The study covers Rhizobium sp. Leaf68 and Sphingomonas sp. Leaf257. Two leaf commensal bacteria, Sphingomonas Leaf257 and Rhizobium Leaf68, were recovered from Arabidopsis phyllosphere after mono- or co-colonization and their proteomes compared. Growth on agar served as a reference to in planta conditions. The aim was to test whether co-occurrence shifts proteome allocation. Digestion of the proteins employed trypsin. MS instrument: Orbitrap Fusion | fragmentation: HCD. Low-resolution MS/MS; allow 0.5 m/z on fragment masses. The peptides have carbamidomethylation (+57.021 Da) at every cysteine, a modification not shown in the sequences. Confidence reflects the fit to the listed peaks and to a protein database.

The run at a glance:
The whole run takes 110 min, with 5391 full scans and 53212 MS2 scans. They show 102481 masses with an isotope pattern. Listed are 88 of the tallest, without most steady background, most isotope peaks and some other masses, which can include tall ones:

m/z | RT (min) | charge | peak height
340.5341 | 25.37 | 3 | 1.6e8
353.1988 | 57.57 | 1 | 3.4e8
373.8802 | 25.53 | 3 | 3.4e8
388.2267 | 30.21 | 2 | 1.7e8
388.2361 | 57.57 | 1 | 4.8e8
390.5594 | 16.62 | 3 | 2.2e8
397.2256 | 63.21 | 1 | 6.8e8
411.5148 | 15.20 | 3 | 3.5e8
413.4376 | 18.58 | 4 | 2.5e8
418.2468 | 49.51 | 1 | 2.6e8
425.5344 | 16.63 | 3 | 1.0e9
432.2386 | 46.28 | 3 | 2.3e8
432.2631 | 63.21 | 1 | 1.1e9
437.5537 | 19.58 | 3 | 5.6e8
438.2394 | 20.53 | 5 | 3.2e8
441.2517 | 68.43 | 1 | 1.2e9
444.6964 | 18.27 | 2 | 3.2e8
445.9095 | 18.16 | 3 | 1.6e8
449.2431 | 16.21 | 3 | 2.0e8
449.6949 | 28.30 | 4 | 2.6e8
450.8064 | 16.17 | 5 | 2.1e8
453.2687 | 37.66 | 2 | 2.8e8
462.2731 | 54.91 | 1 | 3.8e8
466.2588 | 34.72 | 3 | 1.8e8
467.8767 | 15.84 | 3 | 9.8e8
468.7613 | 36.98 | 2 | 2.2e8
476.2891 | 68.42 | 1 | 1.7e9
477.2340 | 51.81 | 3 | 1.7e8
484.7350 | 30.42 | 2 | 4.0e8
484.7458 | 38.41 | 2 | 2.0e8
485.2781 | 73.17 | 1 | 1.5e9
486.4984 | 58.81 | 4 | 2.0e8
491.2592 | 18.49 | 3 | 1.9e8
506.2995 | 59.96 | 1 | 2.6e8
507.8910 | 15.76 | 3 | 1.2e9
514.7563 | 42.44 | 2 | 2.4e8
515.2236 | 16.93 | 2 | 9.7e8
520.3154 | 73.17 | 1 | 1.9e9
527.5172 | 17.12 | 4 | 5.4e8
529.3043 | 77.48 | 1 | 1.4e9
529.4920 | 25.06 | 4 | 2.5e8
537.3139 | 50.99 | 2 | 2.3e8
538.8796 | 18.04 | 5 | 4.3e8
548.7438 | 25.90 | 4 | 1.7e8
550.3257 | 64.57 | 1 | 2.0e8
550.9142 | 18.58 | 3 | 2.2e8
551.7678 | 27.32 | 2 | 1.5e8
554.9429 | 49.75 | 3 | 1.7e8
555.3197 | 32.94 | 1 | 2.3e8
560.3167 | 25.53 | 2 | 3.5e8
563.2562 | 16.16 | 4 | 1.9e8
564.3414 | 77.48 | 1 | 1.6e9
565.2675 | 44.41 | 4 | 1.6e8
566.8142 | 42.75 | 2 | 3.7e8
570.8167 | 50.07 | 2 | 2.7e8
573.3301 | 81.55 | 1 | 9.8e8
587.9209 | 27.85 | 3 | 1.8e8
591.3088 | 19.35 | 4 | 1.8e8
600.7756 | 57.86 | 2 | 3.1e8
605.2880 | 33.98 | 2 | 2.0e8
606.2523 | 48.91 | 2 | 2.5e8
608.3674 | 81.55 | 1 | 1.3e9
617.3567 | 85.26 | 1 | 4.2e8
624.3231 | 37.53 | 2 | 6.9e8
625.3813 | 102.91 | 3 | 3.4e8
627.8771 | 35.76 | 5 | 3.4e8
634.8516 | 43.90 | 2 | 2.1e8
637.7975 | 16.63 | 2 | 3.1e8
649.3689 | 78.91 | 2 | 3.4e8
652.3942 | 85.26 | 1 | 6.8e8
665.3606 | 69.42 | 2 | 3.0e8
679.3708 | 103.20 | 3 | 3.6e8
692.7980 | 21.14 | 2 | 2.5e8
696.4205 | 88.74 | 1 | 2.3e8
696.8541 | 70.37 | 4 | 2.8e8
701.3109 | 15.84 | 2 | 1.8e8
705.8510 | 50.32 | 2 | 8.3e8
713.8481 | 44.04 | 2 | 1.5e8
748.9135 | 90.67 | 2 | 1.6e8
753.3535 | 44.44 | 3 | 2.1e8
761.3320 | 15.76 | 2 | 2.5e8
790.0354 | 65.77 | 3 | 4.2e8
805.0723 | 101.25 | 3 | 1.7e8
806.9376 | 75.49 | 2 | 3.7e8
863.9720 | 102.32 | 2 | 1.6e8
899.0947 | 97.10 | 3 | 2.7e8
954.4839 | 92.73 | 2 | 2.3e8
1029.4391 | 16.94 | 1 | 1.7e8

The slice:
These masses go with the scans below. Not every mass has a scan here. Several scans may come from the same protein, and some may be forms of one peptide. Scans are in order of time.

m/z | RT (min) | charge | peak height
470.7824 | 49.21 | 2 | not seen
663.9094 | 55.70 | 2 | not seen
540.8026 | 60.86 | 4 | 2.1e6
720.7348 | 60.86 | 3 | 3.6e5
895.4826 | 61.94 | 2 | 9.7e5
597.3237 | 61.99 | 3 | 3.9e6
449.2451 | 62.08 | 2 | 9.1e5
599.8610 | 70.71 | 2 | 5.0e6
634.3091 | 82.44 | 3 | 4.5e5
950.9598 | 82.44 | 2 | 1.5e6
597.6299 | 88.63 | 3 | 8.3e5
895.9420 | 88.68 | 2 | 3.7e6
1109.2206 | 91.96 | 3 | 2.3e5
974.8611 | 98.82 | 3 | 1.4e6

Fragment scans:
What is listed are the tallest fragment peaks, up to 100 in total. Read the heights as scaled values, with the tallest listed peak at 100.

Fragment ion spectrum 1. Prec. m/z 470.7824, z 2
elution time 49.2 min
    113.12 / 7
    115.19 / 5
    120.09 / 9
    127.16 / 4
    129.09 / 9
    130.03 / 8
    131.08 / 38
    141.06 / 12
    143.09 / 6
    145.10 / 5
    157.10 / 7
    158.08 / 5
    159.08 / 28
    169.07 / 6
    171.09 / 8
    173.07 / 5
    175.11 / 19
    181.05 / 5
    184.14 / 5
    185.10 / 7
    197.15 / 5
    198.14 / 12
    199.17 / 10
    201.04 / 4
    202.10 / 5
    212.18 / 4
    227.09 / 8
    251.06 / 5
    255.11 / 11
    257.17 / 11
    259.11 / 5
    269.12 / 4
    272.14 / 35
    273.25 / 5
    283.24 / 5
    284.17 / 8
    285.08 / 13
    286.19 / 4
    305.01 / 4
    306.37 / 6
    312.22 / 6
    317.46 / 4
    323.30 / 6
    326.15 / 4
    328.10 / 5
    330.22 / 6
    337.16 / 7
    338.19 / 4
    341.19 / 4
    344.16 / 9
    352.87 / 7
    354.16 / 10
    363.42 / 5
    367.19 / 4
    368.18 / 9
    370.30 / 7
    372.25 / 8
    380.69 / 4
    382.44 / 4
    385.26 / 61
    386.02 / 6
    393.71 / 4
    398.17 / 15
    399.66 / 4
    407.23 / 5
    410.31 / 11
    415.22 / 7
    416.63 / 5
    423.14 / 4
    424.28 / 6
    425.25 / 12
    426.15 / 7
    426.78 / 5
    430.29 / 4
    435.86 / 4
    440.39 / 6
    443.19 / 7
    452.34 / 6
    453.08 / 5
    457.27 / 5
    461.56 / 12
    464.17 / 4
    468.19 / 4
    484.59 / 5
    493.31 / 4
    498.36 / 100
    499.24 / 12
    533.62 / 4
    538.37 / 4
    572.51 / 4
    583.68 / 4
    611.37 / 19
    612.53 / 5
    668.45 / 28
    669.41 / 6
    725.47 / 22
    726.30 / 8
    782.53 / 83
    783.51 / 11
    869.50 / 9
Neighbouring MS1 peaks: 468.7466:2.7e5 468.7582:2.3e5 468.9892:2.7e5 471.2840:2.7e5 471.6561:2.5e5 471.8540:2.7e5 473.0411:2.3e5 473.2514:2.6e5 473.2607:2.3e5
Annotated peaks: 131.08 [a(2)], 141.06 [b(2)-H2O], 157.10 [y(1)-H2O], 159.08 [b(2)], 175.11 [y(1)], 198.14 [b(3)-H2O], 255.11 [b(4)-H2O or y(2)-NH3], 272.14 [y(2)], 312.22 [b(5)-H2O], 330.22 [b(5)], 368.18 [y(3)-NH3], 385.26 [y(3)], 425.25 [b(6)-H2O], 443.19 [b(6)], 498.36 [y(4)], 499.24 [y(4) isotope], 538.37 [b(7)-H2O], 611.37 [y(5)], 612.53 [y(5) isotope], 668.45 [y(6)], 725.47 [y(7)], 726.30 [y(7) isotope], 782.53 [y(8)], 783.51 [y(8) isotope], 869.50 [y(9)]
Likeliest peptide: ASGGGLILPR
Conf.: 50%
Not ruled out: ASGGGLLLPR (prob. 50%)
Protein: Double-strand break repair protein AddB (addB, A0A7Y7UQC2, Sphingomonas sanguinis)

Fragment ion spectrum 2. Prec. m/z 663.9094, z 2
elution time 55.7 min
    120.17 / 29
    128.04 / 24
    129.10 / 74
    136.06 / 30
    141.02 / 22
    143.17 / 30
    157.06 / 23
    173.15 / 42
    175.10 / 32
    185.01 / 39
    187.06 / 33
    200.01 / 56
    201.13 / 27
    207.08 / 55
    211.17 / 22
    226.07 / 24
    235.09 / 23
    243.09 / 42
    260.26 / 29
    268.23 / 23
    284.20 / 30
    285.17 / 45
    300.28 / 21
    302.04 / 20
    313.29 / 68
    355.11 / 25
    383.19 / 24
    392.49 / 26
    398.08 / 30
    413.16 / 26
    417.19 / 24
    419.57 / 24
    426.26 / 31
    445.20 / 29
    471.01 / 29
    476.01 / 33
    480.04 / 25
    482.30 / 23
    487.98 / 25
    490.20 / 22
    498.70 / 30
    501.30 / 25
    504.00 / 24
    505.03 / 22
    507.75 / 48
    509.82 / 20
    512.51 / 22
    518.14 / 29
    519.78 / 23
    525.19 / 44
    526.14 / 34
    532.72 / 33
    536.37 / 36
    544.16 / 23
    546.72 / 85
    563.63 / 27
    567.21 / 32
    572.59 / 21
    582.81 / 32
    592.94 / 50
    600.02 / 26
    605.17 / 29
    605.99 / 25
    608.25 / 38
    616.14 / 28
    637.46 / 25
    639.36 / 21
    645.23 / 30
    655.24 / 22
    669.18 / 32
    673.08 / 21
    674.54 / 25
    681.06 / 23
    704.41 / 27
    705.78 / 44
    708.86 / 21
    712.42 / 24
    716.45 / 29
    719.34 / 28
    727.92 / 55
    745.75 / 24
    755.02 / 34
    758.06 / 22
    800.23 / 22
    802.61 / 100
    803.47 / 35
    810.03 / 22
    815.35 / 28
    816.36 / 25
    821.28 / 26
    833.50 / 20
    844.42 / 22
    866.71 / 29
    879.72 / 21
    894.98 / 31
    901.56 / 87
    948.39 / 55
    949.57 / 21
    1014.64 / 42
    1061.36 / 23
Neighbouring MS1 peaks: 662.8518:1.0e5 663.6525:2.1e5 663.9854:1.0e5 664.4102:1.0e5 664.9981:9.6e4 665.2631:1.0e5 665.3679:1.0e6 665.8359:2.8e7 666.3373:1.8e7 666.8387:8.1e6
Annotated peaks: 129.10 [y(1)-H2O], 143.17 [b(2)], 200.01 [b(3)], 285.17 [y(2)-H2O or a(4)], 313.29 [b(4)], 426.26 [b(5)], 507.75 [y(9) 2+], 525.19 [b(6)], 572.59 [y(5)], 592.94 [y(11) 2+], 655.24 [p-H2O 2+], 802.61 [y(7)], 803.47 [y(7) isotope], 901.56 [y(8)], 1014.64 [y(9)]
Likeliest peptide: AAGLLVTEGVIRK
Conf.: 75%
Not ruled out: none
Protein: Translation initiation factor IF-2 (infB, A0A7Y7QVK8, Sphingomonas sanguinis), if the peptide is right

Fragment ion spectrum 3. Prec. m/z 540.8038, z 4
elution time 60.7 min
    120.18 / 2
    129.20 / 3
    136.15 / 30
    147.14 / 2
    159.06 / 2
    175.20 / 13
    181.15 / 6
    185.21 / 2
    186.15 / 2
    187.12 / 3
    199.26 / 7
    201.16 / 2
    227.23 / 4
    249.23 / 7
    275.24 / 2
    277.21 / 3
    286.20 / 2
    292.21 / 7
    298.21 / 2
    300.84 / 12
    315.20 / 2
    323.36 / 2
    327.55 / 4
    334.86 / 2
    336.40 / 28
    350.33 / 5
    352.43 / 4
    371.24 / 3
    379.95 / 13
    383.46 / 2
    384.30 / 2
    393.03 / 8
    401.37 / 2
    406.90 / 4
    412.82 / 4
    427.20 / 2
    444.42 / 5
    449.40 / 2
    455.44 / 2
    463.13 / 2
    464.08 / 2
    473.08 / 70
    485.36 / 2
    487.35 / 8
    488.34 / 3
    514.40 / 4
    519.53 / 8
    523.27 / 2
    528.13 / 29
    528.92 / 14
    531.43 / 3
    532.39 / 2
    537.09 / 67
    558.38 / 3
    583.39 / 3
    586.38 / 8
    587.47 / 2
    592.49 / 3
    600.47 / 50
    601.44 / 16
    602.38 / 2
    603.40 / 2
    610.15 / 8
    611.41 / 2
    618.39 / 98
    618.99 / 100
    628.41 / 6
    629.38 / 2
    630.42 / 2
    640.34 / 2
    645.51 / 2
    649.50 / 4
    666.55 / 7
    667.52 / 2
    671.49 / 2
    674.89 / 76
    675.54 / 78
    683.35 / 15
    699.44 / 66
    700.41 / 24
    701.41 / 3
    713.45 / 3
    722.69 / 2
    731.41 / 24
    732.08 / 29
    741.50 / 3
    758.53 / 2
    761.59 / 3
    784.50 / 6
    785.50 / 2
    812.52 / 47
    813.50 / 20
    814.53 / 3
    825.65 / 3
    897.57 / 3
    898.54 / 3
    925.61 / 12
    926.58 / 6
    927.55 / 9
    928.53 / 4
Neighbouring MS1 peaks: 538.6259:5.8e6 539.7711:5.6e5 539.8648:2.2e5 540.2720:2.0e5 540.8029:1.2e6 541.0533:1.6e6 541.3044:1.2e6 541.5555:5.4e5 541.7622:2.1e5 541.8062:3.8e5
Annotated peaks: 136.15 [immonium Y], 175.20 [y(1)], 300.84 [b(5) 2+], 371.24 [b(3)], 379.95 [y(6) 2+], 473.08 [y(8) 2+], 485.36 [b(4)], 514.40 [y(4)-NH3], 531.43 [y(4)], 537.09 [y(9) 2+], 583.39 [b(5)-NH3], 618.39 [y(10) 2+], 674.89 [y(11) 2+], 683.35 [y(17) 3+], 699.44 [b(6)], 700.41 [b(6) isotope], 731.41 [y(12) 2+], 741.50 [y(6)-NH3], 812.52 [b(7)], 813.50 [b(7) isotope], 925.61 [b(8)], 927.55 [y(8)-NH3], 928.53 [y(8)-NH3 isotope]
Likeliest peptide: ITRNDVIIYQGEINSLRR
Conf.: 99%
Not ruled out: none
Protein: Translation initiation factor IF-2 (infB, A0A7Y7QVK8, Sphingomonas sanguinis)

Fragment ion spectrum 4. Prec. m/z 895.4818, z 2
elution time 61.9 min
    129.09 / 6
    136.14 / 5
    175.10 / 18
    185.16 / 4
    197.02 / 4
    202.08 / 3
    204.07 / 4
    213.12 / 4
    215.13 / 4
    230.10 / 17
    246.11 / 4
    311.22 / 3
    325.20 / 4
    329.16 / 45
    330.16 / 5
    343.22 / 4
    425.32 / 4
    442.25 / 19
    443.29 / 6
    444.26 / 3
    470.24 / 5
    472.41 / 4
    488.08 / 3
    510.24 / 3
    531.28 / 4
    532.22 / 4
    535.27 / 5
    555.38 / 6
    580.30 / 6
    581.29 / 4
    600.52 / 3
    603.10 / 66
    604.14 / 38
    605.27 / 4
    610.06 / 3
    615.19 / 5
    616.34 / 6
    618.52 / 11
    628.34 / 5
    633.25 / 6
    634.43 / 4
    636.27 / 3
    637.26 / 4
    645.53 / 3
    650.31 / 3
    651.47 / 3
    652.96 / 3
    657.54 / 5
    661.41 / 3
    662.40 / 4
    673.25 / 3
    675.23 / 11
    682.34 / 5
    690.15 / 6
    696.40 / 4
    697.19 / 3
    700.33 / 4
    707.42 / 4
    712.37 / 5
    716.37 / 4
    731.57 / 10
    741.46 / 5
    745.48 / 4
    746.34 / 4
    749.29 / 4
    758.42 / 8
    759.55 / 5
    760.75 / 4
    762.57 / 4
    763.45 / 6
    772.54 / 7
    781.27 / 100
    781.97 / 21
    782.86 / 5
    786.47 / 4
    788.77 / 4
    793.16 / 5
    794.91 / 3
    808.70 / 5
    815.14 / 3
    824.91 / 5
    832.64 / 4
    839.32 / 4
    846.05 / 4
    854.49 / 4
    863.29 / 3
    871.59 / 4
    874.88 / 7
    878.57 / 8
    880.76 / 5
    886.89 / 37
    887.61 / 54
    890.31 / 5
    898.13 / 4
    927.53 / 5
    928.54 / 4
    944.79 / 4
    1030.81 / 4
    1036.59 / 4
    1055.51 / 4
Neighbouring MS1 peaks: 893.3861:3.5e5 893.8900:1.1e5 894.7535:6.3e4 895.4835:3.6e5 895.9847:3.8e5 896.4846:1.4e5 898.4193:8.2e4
Compared with scan 3, this peptide measures about 370.24 Da lighter. Recurring here: that scan's y(1), y(4), y(10) 2+, y(11) 2+ and y(12) 2+. Moved by the same mass: that scan's b(6) to 329.16 (b(3) here), b(7) to 442.25 (b(4) here), b(8) to 555.38 (b(5) here).
Annotated peaks: 136.14 [immonium Y], 175.10 [y(1)], 202.08 [a(2)], 213.12 [b(2)-NH3], 230.10 [b(2)], 311.22 [b(3)-H2O], 329.16 [b(3)], 425.32 [b(4)-NH3], 442.25 [b(4)], 443.29 [b(4) isotope], 531.28 [y(4)], 555.38 [b(5)], 618.52 [y(10) 2+], 628.34 [y(5)-NH3], 675.23 [y(11) 2+], 700.33 [b(6)-H2O], 731.57 [y(12) 2+], 741.46 [y(6)-NH3], 758.42 [y(6)], 759.55 [y(6) isotope], 781.27 [y(13) 2+], 886.89 [p-H2O 2+], 887.61 [y(7)], 927.53 [y(8)-NH3], 928.54 [y(8)-NH3 isotope]
Likeliest peptide: NDVIIYQGEINSLRR
Conf.: 99%
Not ruled out: none
Protein: Translation initiation factor IF-2 (infB, A0A7Y7QVK8, Sphingomonas sanguinis)

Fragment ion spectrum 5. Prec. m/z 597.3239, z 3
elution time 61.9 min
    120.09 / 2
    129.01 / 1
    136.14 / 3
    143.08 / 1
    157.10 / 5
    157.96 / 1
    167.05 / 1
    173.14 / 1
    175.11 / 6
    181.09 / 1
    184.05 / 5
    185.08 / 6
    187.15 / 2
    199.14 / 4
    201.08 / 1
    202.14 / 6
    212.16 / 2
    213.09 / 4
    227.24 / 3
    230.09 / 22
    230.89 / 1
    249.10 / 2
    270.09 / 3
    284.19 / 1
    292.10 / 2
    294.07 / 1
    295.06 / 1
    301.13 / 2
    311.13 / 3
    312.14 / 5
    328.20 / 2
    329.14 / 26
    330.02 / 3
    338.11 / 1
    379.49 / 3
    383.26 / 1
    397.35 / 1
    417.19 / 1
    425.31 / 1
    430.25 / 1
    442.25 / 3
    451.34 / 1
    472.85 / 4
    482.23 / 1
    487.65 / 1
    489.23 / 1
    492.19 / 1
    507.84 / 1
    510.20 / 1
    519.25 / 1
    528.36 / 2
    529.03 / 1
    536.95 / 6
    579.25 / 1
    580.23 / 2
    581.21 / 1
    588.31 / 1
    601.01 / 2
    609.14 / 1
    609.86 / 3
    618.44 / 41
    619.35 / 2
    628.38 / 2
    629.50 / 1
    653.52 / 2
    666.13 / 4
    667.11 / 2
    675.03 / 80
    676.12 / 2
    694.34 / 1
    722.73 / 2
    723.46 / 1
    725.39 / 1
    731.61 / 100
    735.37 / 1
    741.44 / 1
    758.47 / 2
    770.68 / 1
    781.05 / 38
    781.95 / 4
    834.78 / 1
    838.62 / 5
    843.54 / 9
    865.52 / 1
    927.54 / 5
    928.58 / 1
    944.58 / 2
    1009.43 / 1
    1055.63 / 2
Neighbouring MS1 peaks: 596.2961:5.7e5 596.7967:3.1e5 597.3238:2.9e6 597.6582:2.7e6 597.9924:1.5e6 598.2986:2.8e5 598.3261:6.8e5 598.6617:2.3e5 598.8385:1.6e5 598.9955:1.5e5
Same neutral mass as scan 4, in a different charge state and at about the same time. Recurring here: that scan's b(2), b(3), b(4), y(1), y(10) 2+, y(11) 2+, y(12) 2+ and y(13) 2+.
Annotated peaks: 136.14 [immonium Y], 175.11 [y(1)], 202.14 [a(2)], 212.16 [b(2)-H2O], 213.09 [b(2)-NH3], 230.09 [b(2)], 301.13 [a(3)], 311.13 [b(3)-H2O], 312.14 [b(3)-NH3], 329.14 [b(3)], 442.25 [b(4)], 472.85 [y(8) 2+], 536.95 [y(9) 2+], 618.44 [y(10) 2+], 628.38 [y(5)-NH3], 629.50 [y(5)-NH3 isotope], 675.03 [y(11) 2+], 731.61 [y(12) 2+], 781.05 [y(13) 2+], 838.62 [y(14) 2+], 927.54 [y(8)-NH3], 928.58 [y(8)-NH3 isotope], 944.58 [y(8)]
Likeliest peptide: NDVIIYQGEINSLRR
Conf.: 99%
Not ruled out: none
Protein: Translation initiation factor IF-2 (infB, A0A7Y7QVK8, Sphingomonas sanguinis)

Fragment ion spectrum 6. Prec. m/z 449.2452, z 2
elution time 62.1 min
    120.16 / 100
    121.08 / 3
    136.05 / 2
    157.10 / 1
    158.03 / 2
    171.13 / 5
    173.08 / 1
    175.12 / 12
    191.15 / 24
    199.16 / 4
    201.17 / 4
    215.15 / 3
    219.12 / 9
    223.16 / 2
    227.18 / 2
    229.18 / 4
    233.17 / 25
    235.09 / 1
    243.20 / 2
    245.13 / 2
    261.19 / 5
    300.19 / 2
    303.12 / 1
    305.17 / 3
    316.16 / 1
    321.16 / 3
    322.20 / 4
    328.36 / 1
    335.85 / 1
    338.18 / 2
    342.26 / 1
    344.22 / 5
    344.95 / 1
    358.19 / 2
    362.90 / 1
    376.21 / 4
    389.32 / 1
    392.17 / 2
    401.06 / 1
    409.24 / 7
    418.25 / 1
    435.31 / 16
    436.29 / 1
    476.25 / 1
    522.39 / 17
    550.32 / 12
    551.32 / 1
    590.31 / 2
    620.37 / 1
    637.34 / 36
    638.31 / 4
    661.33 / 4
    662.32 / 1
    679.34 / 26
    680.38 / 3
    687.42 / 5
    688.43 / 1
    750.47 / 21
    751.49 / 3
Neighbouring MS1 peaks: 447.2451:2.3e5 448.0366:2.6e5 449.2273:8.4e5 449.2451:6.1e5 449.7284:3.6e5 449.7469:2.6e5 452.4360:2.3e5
Annotated peaks: 158.03 [y(1)-NH3], 175.12 [y(1)], 233.17 [a(2)], 243.20 [b(2)-H2O], 261.19 [b(2)], 321.16 [y(2)-NH3], 376.21 [b(3)], 392.17 [y(3)-NH3], 409.24 [y(3)], 522.39 [y(4)], 637.34 [y(5)], 638.31 [y(5) isotope], 750.47 [y(6)], 751.49 [y(6) isotope]
Likeliest peptide: FLDIAYR
Conf.: 90%
Not ruled out: none
Protein: IclR family transcriptional regulator (N4G62_07505, A0ABU5LQ57, Sphingomonas sanguinis)

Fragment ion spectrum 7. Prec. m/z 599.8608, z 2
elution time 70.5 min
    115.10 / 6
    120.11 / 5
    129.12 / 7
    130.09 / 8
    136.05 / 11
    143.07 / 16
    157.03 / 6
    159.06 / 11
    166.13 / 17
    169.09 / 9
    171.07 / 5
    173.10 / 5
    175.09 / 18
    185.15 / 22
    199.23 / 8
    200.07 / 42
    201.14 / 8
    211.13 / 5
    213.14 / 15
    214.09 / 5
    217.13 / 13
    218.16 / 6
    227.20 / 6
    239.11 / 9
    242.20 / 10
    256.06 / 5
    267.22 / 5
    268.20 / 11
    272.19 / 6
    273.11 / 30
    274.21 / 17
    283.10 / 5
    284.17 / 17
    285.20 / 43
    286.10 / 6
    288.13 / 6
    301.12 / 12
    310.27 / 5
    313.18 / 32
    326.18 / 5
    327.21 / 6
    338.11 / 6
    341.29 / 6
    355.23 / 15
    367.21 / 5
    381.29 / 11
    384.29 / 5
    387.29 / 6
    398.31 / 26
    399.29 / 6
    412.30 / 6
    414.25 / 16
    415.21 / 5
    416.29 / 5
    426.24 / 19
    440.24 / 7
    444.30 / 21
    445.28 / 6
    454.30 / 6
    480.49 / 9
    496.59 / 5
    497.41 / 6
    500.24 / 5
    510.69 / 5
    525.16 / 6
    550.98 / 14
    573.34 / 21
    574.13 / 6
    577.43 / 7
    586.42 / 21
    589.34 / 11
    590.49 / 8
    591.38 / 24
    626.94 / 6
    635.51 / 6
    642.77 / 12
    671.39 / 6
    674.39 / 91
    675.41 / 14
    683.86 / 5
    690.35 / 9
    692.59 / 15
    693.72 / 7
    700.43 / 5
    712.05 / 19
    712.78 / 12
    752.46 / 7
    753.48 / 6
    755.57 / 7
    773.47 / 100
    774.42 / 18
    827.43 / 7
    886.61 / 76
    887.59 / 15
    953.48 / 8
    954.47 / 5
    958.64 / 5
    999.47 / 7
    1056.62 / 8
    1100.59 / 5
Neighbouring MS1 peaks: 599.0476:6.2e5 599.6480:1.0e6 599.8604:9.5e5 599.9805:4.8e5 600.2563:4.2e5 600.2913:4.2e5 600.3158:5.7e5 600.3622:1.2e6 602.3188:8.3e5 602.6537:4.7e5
Annotated peaks: 115.10 [a(2)], 143.07 [b(2)], 175.09 [y(1)], 200.07 [b(3)], 285.20 [a(4)], 288.13 [y(2)], 313.18 [b(4)], 387.29 [y(3)], 398.31 [a(5)], 426.24 [b(5)], 444.30 [y(4)], 445.28 [y(4) isotope], 573.34 [y(5)], 674.39 [y(6)], 675.41 [y(6) isotope], 773.47 [y(7)], 774.42 [y(7) isotope], 886.61 [y(8)], 887.59 [y(8) isotope], 1056.62 [y(10)]
Likeliest peptide: AAGLLVTEGVIR
Conf.: 99%
Not ruled out: none
Protein: Translation initiation factor IF-2 (infB, A0A7Y7QVK8, Sphingomonas sanguinis)

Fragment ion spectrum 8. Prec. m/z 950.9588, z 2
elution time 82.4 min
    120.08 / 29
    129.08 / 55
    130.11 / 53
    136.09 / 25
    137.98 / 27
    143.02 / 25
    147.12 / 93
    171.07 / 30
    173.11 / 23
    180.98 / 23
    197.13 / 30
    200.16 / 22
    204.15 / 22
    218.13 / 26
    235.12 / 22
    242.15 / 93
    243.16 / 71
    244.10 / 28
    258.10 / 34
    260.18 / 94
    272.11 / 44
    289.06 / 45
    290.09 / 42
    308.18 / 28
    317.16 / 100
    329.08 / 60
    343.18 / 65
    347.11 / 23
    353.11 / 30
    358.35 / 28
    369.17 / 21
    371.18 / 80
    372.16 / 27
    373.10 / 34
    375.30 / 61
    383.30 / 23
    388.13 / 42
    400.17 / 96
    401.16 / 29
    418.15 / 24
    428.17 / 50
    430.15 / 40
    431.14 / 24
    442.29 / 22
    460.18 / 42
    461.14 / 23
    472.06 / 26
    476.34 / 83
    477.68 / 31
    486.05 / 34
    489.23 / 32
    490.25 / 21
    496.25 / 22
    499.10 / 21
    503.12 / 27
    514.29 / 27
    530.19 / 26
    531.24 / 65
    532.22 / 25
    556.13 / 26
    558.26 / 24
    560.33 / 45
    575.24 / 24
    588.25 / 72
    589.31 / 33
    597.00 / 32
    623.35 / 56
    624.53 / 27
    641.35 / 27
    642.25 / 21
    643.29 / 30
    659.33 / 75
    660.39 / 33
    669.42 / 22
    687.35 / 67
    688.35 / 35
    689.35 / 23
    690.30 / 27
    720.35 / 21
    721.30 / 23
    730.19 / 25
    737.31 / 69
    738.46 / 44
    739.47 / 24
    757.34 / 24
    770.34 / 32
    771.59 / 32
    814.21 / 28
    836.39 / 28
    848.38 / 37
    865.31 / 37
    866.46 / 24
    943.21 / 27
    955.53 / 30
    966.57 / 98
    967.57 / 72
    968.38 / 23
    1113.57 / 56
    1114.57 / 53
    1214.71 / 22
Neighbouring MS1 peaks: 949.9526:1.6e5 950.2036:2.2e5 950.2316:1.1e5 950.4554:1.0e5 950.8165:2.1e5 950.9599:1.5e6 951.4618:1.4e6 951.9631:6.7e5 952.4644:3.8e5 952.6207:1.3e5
Annotated peaks: 120.08 [immonium F], 129.08 [b(2)], 147.12 [y(1)], 242.15 [b(3)], 260.18 [y(2)], 371.18 [b(4)], 372.16 [b(4) isotope], 375.30 [y(3)], 476.34 [y(4)], 531.24 [b(5)], 532.22 [b(5) isotope], 588.25 [b(6)], 589.31 [b(6) isotope], 623.35 [y(5)], 624.53 [y(5) isotope], 687.35 [b(7)], 688.35 [b(7) isotope], 720.35 [y(6)-NH3], 737.31 [y(6)], 770.34 [b(8)-H2O], 865.31 [y(7)], 866.46 [y(7) isotope], 966.57 [y(8)], 967.57 [y(8) isotope], 1113.57 [y(9)], 1214.71 [y(10)]
Likeliest peptide: AGLECGVTFTQNFTDIK
Conf.: 99%
Not ruled out: none
Protein: Translation initiation factor IF-2 (infB, A0A7Y7QVK8, Sphingomonas sanguinis)

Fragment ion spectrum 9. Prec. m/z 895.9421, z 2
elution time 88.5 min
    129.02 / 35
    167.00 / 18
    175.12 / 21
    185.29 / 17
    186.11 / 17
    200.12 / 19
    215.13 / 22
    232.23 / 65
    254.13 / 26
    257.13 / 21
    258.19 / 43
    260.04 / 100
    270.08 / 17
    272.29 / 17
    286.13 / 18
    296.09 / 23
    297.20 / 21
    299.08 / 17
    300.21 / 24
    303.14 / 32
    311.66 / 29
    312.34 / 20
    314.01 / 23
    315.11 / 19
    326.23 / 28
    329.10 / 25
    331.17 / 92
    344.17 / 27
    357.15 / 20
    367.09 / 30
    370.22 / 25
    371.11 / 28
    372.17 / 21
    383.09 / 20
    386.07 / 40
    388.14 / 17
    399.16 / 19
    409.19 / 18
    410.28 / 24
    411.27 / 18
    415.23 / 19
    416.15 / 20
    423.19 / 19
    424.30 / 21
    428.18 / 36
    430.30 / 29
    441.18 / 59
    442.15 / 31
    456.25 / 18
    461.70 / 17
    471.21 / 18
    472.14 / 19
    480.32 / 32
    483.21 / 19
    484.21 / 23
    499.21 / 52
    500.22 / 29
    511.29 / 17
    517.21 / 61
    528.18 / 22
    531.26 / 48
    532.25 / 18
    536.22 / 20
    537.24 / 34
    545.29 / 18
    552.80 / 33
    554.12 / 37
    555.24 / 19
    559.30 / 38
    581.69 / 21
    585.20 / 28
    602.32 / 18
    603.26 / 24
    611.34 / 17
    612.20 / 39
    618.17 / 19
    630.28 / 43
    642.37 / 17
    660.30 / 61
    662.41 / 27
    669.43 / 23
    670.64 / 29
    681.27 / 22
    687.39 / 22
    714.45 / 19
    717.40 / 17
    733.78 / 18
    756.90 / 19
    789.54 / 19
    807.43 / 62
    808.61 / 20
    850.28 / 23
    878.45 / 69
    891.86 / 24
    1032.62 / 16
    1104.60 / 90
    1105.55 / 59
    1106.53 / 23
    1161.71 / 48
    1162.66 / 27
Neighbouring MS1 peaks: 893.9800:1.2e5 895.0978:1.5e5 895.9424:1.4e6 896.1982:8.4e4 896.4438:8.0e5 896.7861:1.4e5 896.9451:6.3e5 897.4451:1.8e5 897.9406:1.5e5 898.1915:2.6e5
Annotated peaks: 129.02 [b(2)], 175.12 [y(1)], 215.13 [y(2)-NH3], 232.23 [y(2)], 260.04 [b(3)], 303.14 [a(4)], 331.17 [y(3) or b(4)], 370.22 [b(5)-H2O], 388.14 [b(5)], 430.30 [y(4)], 499.21 [b(6)-H2O], 517.21 [b(6)], 531.26 [y(5)], 532.25 [y(5) isotope], 552.80 [y(10) 2+], 602.32 [a(7)], 612.20 [b(7)-H2O], 630.28 [b(7)], 642.37 [y(6)-H2O], 660.30 [y(6)], 687.39 [b(8)], 807.43 [y(7)], 808.61 [y(7) isotope], 878.45 [y(8)], 1104.60 [y(10)], 1105.55 [y(10) isotope], 1161.71 [y(11)], 1162.66 [y(11) isotope]
Likeliest peptide: AGMAGELGPEAFETVVGR
Conf.: 99%
Not ruled out: none
Protein: Translation initiation factor IF-2 (infB, A0A7Y7QVK8, Sphingomonas sanguinis)

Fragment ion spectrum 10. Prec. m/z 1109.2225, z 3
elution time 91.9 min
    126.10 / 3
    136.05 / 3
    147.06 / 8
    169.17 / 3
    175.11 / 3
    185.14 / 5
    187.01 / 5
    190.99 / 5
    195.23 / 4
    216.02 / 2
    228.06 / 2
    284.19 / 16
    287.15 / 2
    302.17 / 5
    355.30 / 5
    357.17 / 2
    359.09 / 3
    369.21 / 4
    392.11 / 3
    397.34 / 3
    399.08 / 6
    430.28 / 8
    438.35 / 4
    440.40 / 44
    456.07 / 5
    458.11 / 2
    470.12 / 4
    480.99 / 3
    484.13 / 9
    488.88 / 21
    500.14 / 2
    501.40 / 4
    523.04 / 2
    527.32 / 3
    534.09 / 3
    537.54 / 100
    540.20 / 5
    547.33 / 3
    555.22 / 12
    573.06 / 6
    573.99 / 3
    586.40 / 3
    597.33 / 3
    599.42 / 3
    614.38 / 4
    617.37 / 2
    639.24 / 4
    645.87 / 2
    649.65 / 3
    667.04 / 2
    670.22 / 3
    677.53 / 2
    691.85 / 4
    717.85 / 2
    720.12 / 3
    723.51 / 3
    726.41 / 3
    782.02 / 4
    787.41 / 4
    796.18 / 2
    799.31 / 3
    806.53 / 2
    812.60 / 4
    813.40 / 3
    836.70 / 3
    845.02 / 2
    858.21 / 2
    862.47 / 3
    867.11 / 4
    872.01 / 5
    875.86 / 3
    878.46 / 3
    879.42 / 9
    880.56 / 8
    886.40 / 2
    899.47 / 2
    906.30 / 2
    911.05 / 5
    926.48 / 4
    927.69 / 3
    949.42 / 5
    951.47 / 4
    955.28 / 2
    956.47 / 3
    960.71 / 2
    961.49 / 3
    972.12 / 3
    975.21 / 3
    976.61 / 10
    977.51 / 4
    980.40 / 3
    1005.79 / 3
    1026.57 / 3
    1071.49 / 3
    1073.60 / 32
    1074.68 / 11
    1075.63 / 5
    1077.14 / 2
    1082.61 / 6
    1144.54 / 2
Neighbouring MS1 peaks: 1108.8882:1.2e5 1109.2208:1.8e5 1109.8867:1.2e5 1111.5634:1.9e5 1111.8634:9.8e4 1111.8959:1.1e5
Annotated peaks: 175.11 [y(1)], 284.19 [b(3)-H2O], 302.17 [b(3)], 430.28 [y(4)], 440.40 [y(9) 2+], 484.13 [y(5)-NH3], 488.88 [y(10) 2+], 537.54 [y(11) 2+], 614.38 [y(6)], 879.42 [y(9)], 926.48 [b(9)], 976.61 [y(10)], 977.51 [y(10) isotope], 1073.60 [y(11)], 1074.68 [y(11) isotope]
Likeliest peptide: MVALGDPELGEAAGSALDPADAEAPPPPAIAPSAR with an M+1 precursor
Conf.: 90%
Not ruled out: none
Protein: Double-strand break repair protein AddB (addB, A0A7Y7UQC2, Sphingomonas sanguinis)

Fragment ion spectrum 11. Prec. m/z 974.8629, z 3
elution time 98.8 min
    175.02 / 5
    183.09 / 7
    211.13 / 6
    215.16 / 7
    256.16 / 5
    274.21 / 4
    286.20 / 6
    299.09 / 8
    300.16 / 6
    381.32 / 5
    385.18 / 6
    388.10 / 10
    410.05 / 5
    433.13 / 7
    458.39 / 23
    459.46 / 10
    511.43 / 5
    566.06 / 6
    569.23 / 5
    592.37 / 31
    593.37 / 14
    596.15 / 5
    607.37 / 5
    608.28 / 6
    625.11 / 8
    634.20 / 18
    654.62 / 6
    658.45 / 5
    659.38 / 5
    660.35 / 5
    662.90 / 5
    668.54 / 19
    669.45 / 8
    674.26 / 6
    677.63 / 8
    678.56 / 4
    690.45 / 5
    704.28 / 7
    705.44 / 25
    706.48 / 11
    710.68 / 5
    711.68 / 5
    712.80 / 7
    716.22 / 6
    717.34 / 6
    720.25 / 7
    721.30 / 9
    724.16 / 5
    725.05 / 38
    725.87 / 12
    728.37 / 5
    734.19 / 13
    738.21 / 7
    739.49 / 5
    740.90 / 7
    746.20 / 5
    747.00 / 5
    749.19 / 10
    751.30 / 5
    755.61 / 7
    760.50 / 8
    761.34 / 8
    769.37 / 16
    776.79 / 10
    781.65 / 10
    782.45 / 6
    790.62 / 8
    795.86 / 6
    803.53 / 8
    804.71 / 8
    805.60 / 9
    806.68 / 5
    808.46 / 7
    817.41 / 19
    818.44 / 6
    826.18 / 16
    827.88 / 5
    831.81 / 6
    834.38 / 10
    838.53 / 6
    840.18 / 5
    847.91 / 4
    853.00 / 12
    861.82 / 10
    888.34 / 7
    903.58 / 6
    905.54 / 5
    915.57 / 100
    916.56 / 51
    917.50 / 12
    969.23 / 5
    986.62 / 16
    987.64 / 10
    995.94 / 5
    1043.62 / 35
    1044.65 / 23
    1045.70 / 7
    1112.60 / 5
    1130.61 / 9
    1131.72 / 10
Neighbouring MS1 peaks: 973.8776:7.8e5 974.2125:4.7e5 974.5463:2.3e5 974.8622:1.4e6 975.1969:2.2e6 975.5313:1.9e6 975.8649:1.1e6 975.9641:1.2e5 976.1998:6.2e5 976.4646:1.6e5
Annotated peaks: 256.16 [y(2)-H2O], 274.21 [y(2)], 458.39 [y(8) 2+], 592.37 [y(5)], 593.37 [y(5) isotope], 607.37 [b(6)], 634.20 [b(13) 2+], 705.44 [y(6)], 706.48 [y(6) isotope], 721.30 [b(8)], 725.05 [b(15)-H2O 2+], 734.19 [b(15) 2+], 781.65 [b(16)-H2O 2+], 790.62 [b(16) 2+], 826.18 [b(17) 2+], 834.38 [b(9)], 861.82 [b(18) 2+], 915.57 [y(8)], 916.56 [y(8) isotope], 986.62 [y(9)], 987.64 [y(9) isotope], 1043.62 [y(10)], 1044.65 [y(10) isotope], 1112.60 [y(11)-H2O], 1130.61 [y(11)]
Likeliest peptide: ILHSGVGGITESDVTLAAASGAPIIGFNVR
Conf.: 99%
Not ruled out: none
Protein: Translation initiation factor IF-2 (infB, A0A7Y7QVK8, Sphingomonas sanguinis)

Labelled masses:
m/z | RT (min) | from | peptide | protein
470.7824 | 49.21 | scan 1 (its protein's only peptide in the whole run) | ASGGGLILPR (I or L uncertain) | addB (rests on one peptide)
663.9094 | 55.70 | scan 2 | AAGLLVTEGVIRK (uncertain) | infB, if the peptide is right
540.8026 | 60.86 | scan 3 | ITRNDVIIYQGEINSLRR | infB
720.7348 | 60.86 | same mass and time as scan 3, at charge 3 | ITRNDVIIYQGEINSLRR | infB
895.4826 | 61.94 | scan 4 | NDVIIYQGEINSLRR | infB
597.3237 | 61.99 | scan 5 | NDVIIYQGEINSLRR | infB
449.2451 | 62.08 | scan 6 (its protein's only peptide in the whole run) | FLDIAYR | IclR family transcriptional regulator (A0ABU5LQ57) (rests on one peptide)
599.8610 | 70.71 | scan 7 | AAGLLVTEGVIR | infB
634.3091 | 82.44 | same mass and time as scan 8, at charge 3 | AGLECGVTFTQNFTDIK | infB
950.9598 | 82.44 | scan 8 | AGLECGVTFTQNFTDIK | infB
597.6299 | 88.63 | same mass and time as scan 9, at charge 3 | AGMAGELGPEAFETVVGR | infB
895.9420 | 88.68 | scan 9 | AGMAGELGPEAFETVVGR | infB
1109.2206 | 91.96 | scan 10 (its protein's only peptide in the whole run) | MVALGDPELGEAAGSALDPADAEAPPPPAIAPSAR with an M+1 precursor | addB (rests on one peptide)
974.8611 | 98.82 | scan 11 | ILHSGVGGITESDVTLAAASGAPIIGFNVR | infB

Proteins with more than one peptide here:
- Scans 1 and 10: 2 peptides of Double-strand break repair protein AddB (addB, A0A7Y7UQC2, Sphingomonas sanguinis). These scans cover residues 60-104 of its 984 residues.
- Scans 3, 4, 5, 7, 8, 9 and 11: 6 peptides of Translation initiation factor IF-2 (infB, A0A7Y7QVK8, Sphingomonas sanguinis). These scans cover residues 781-810, 841-858, 873-884, 891-908 and 918-934 of its 951 residues. Scan 2 may belong here too.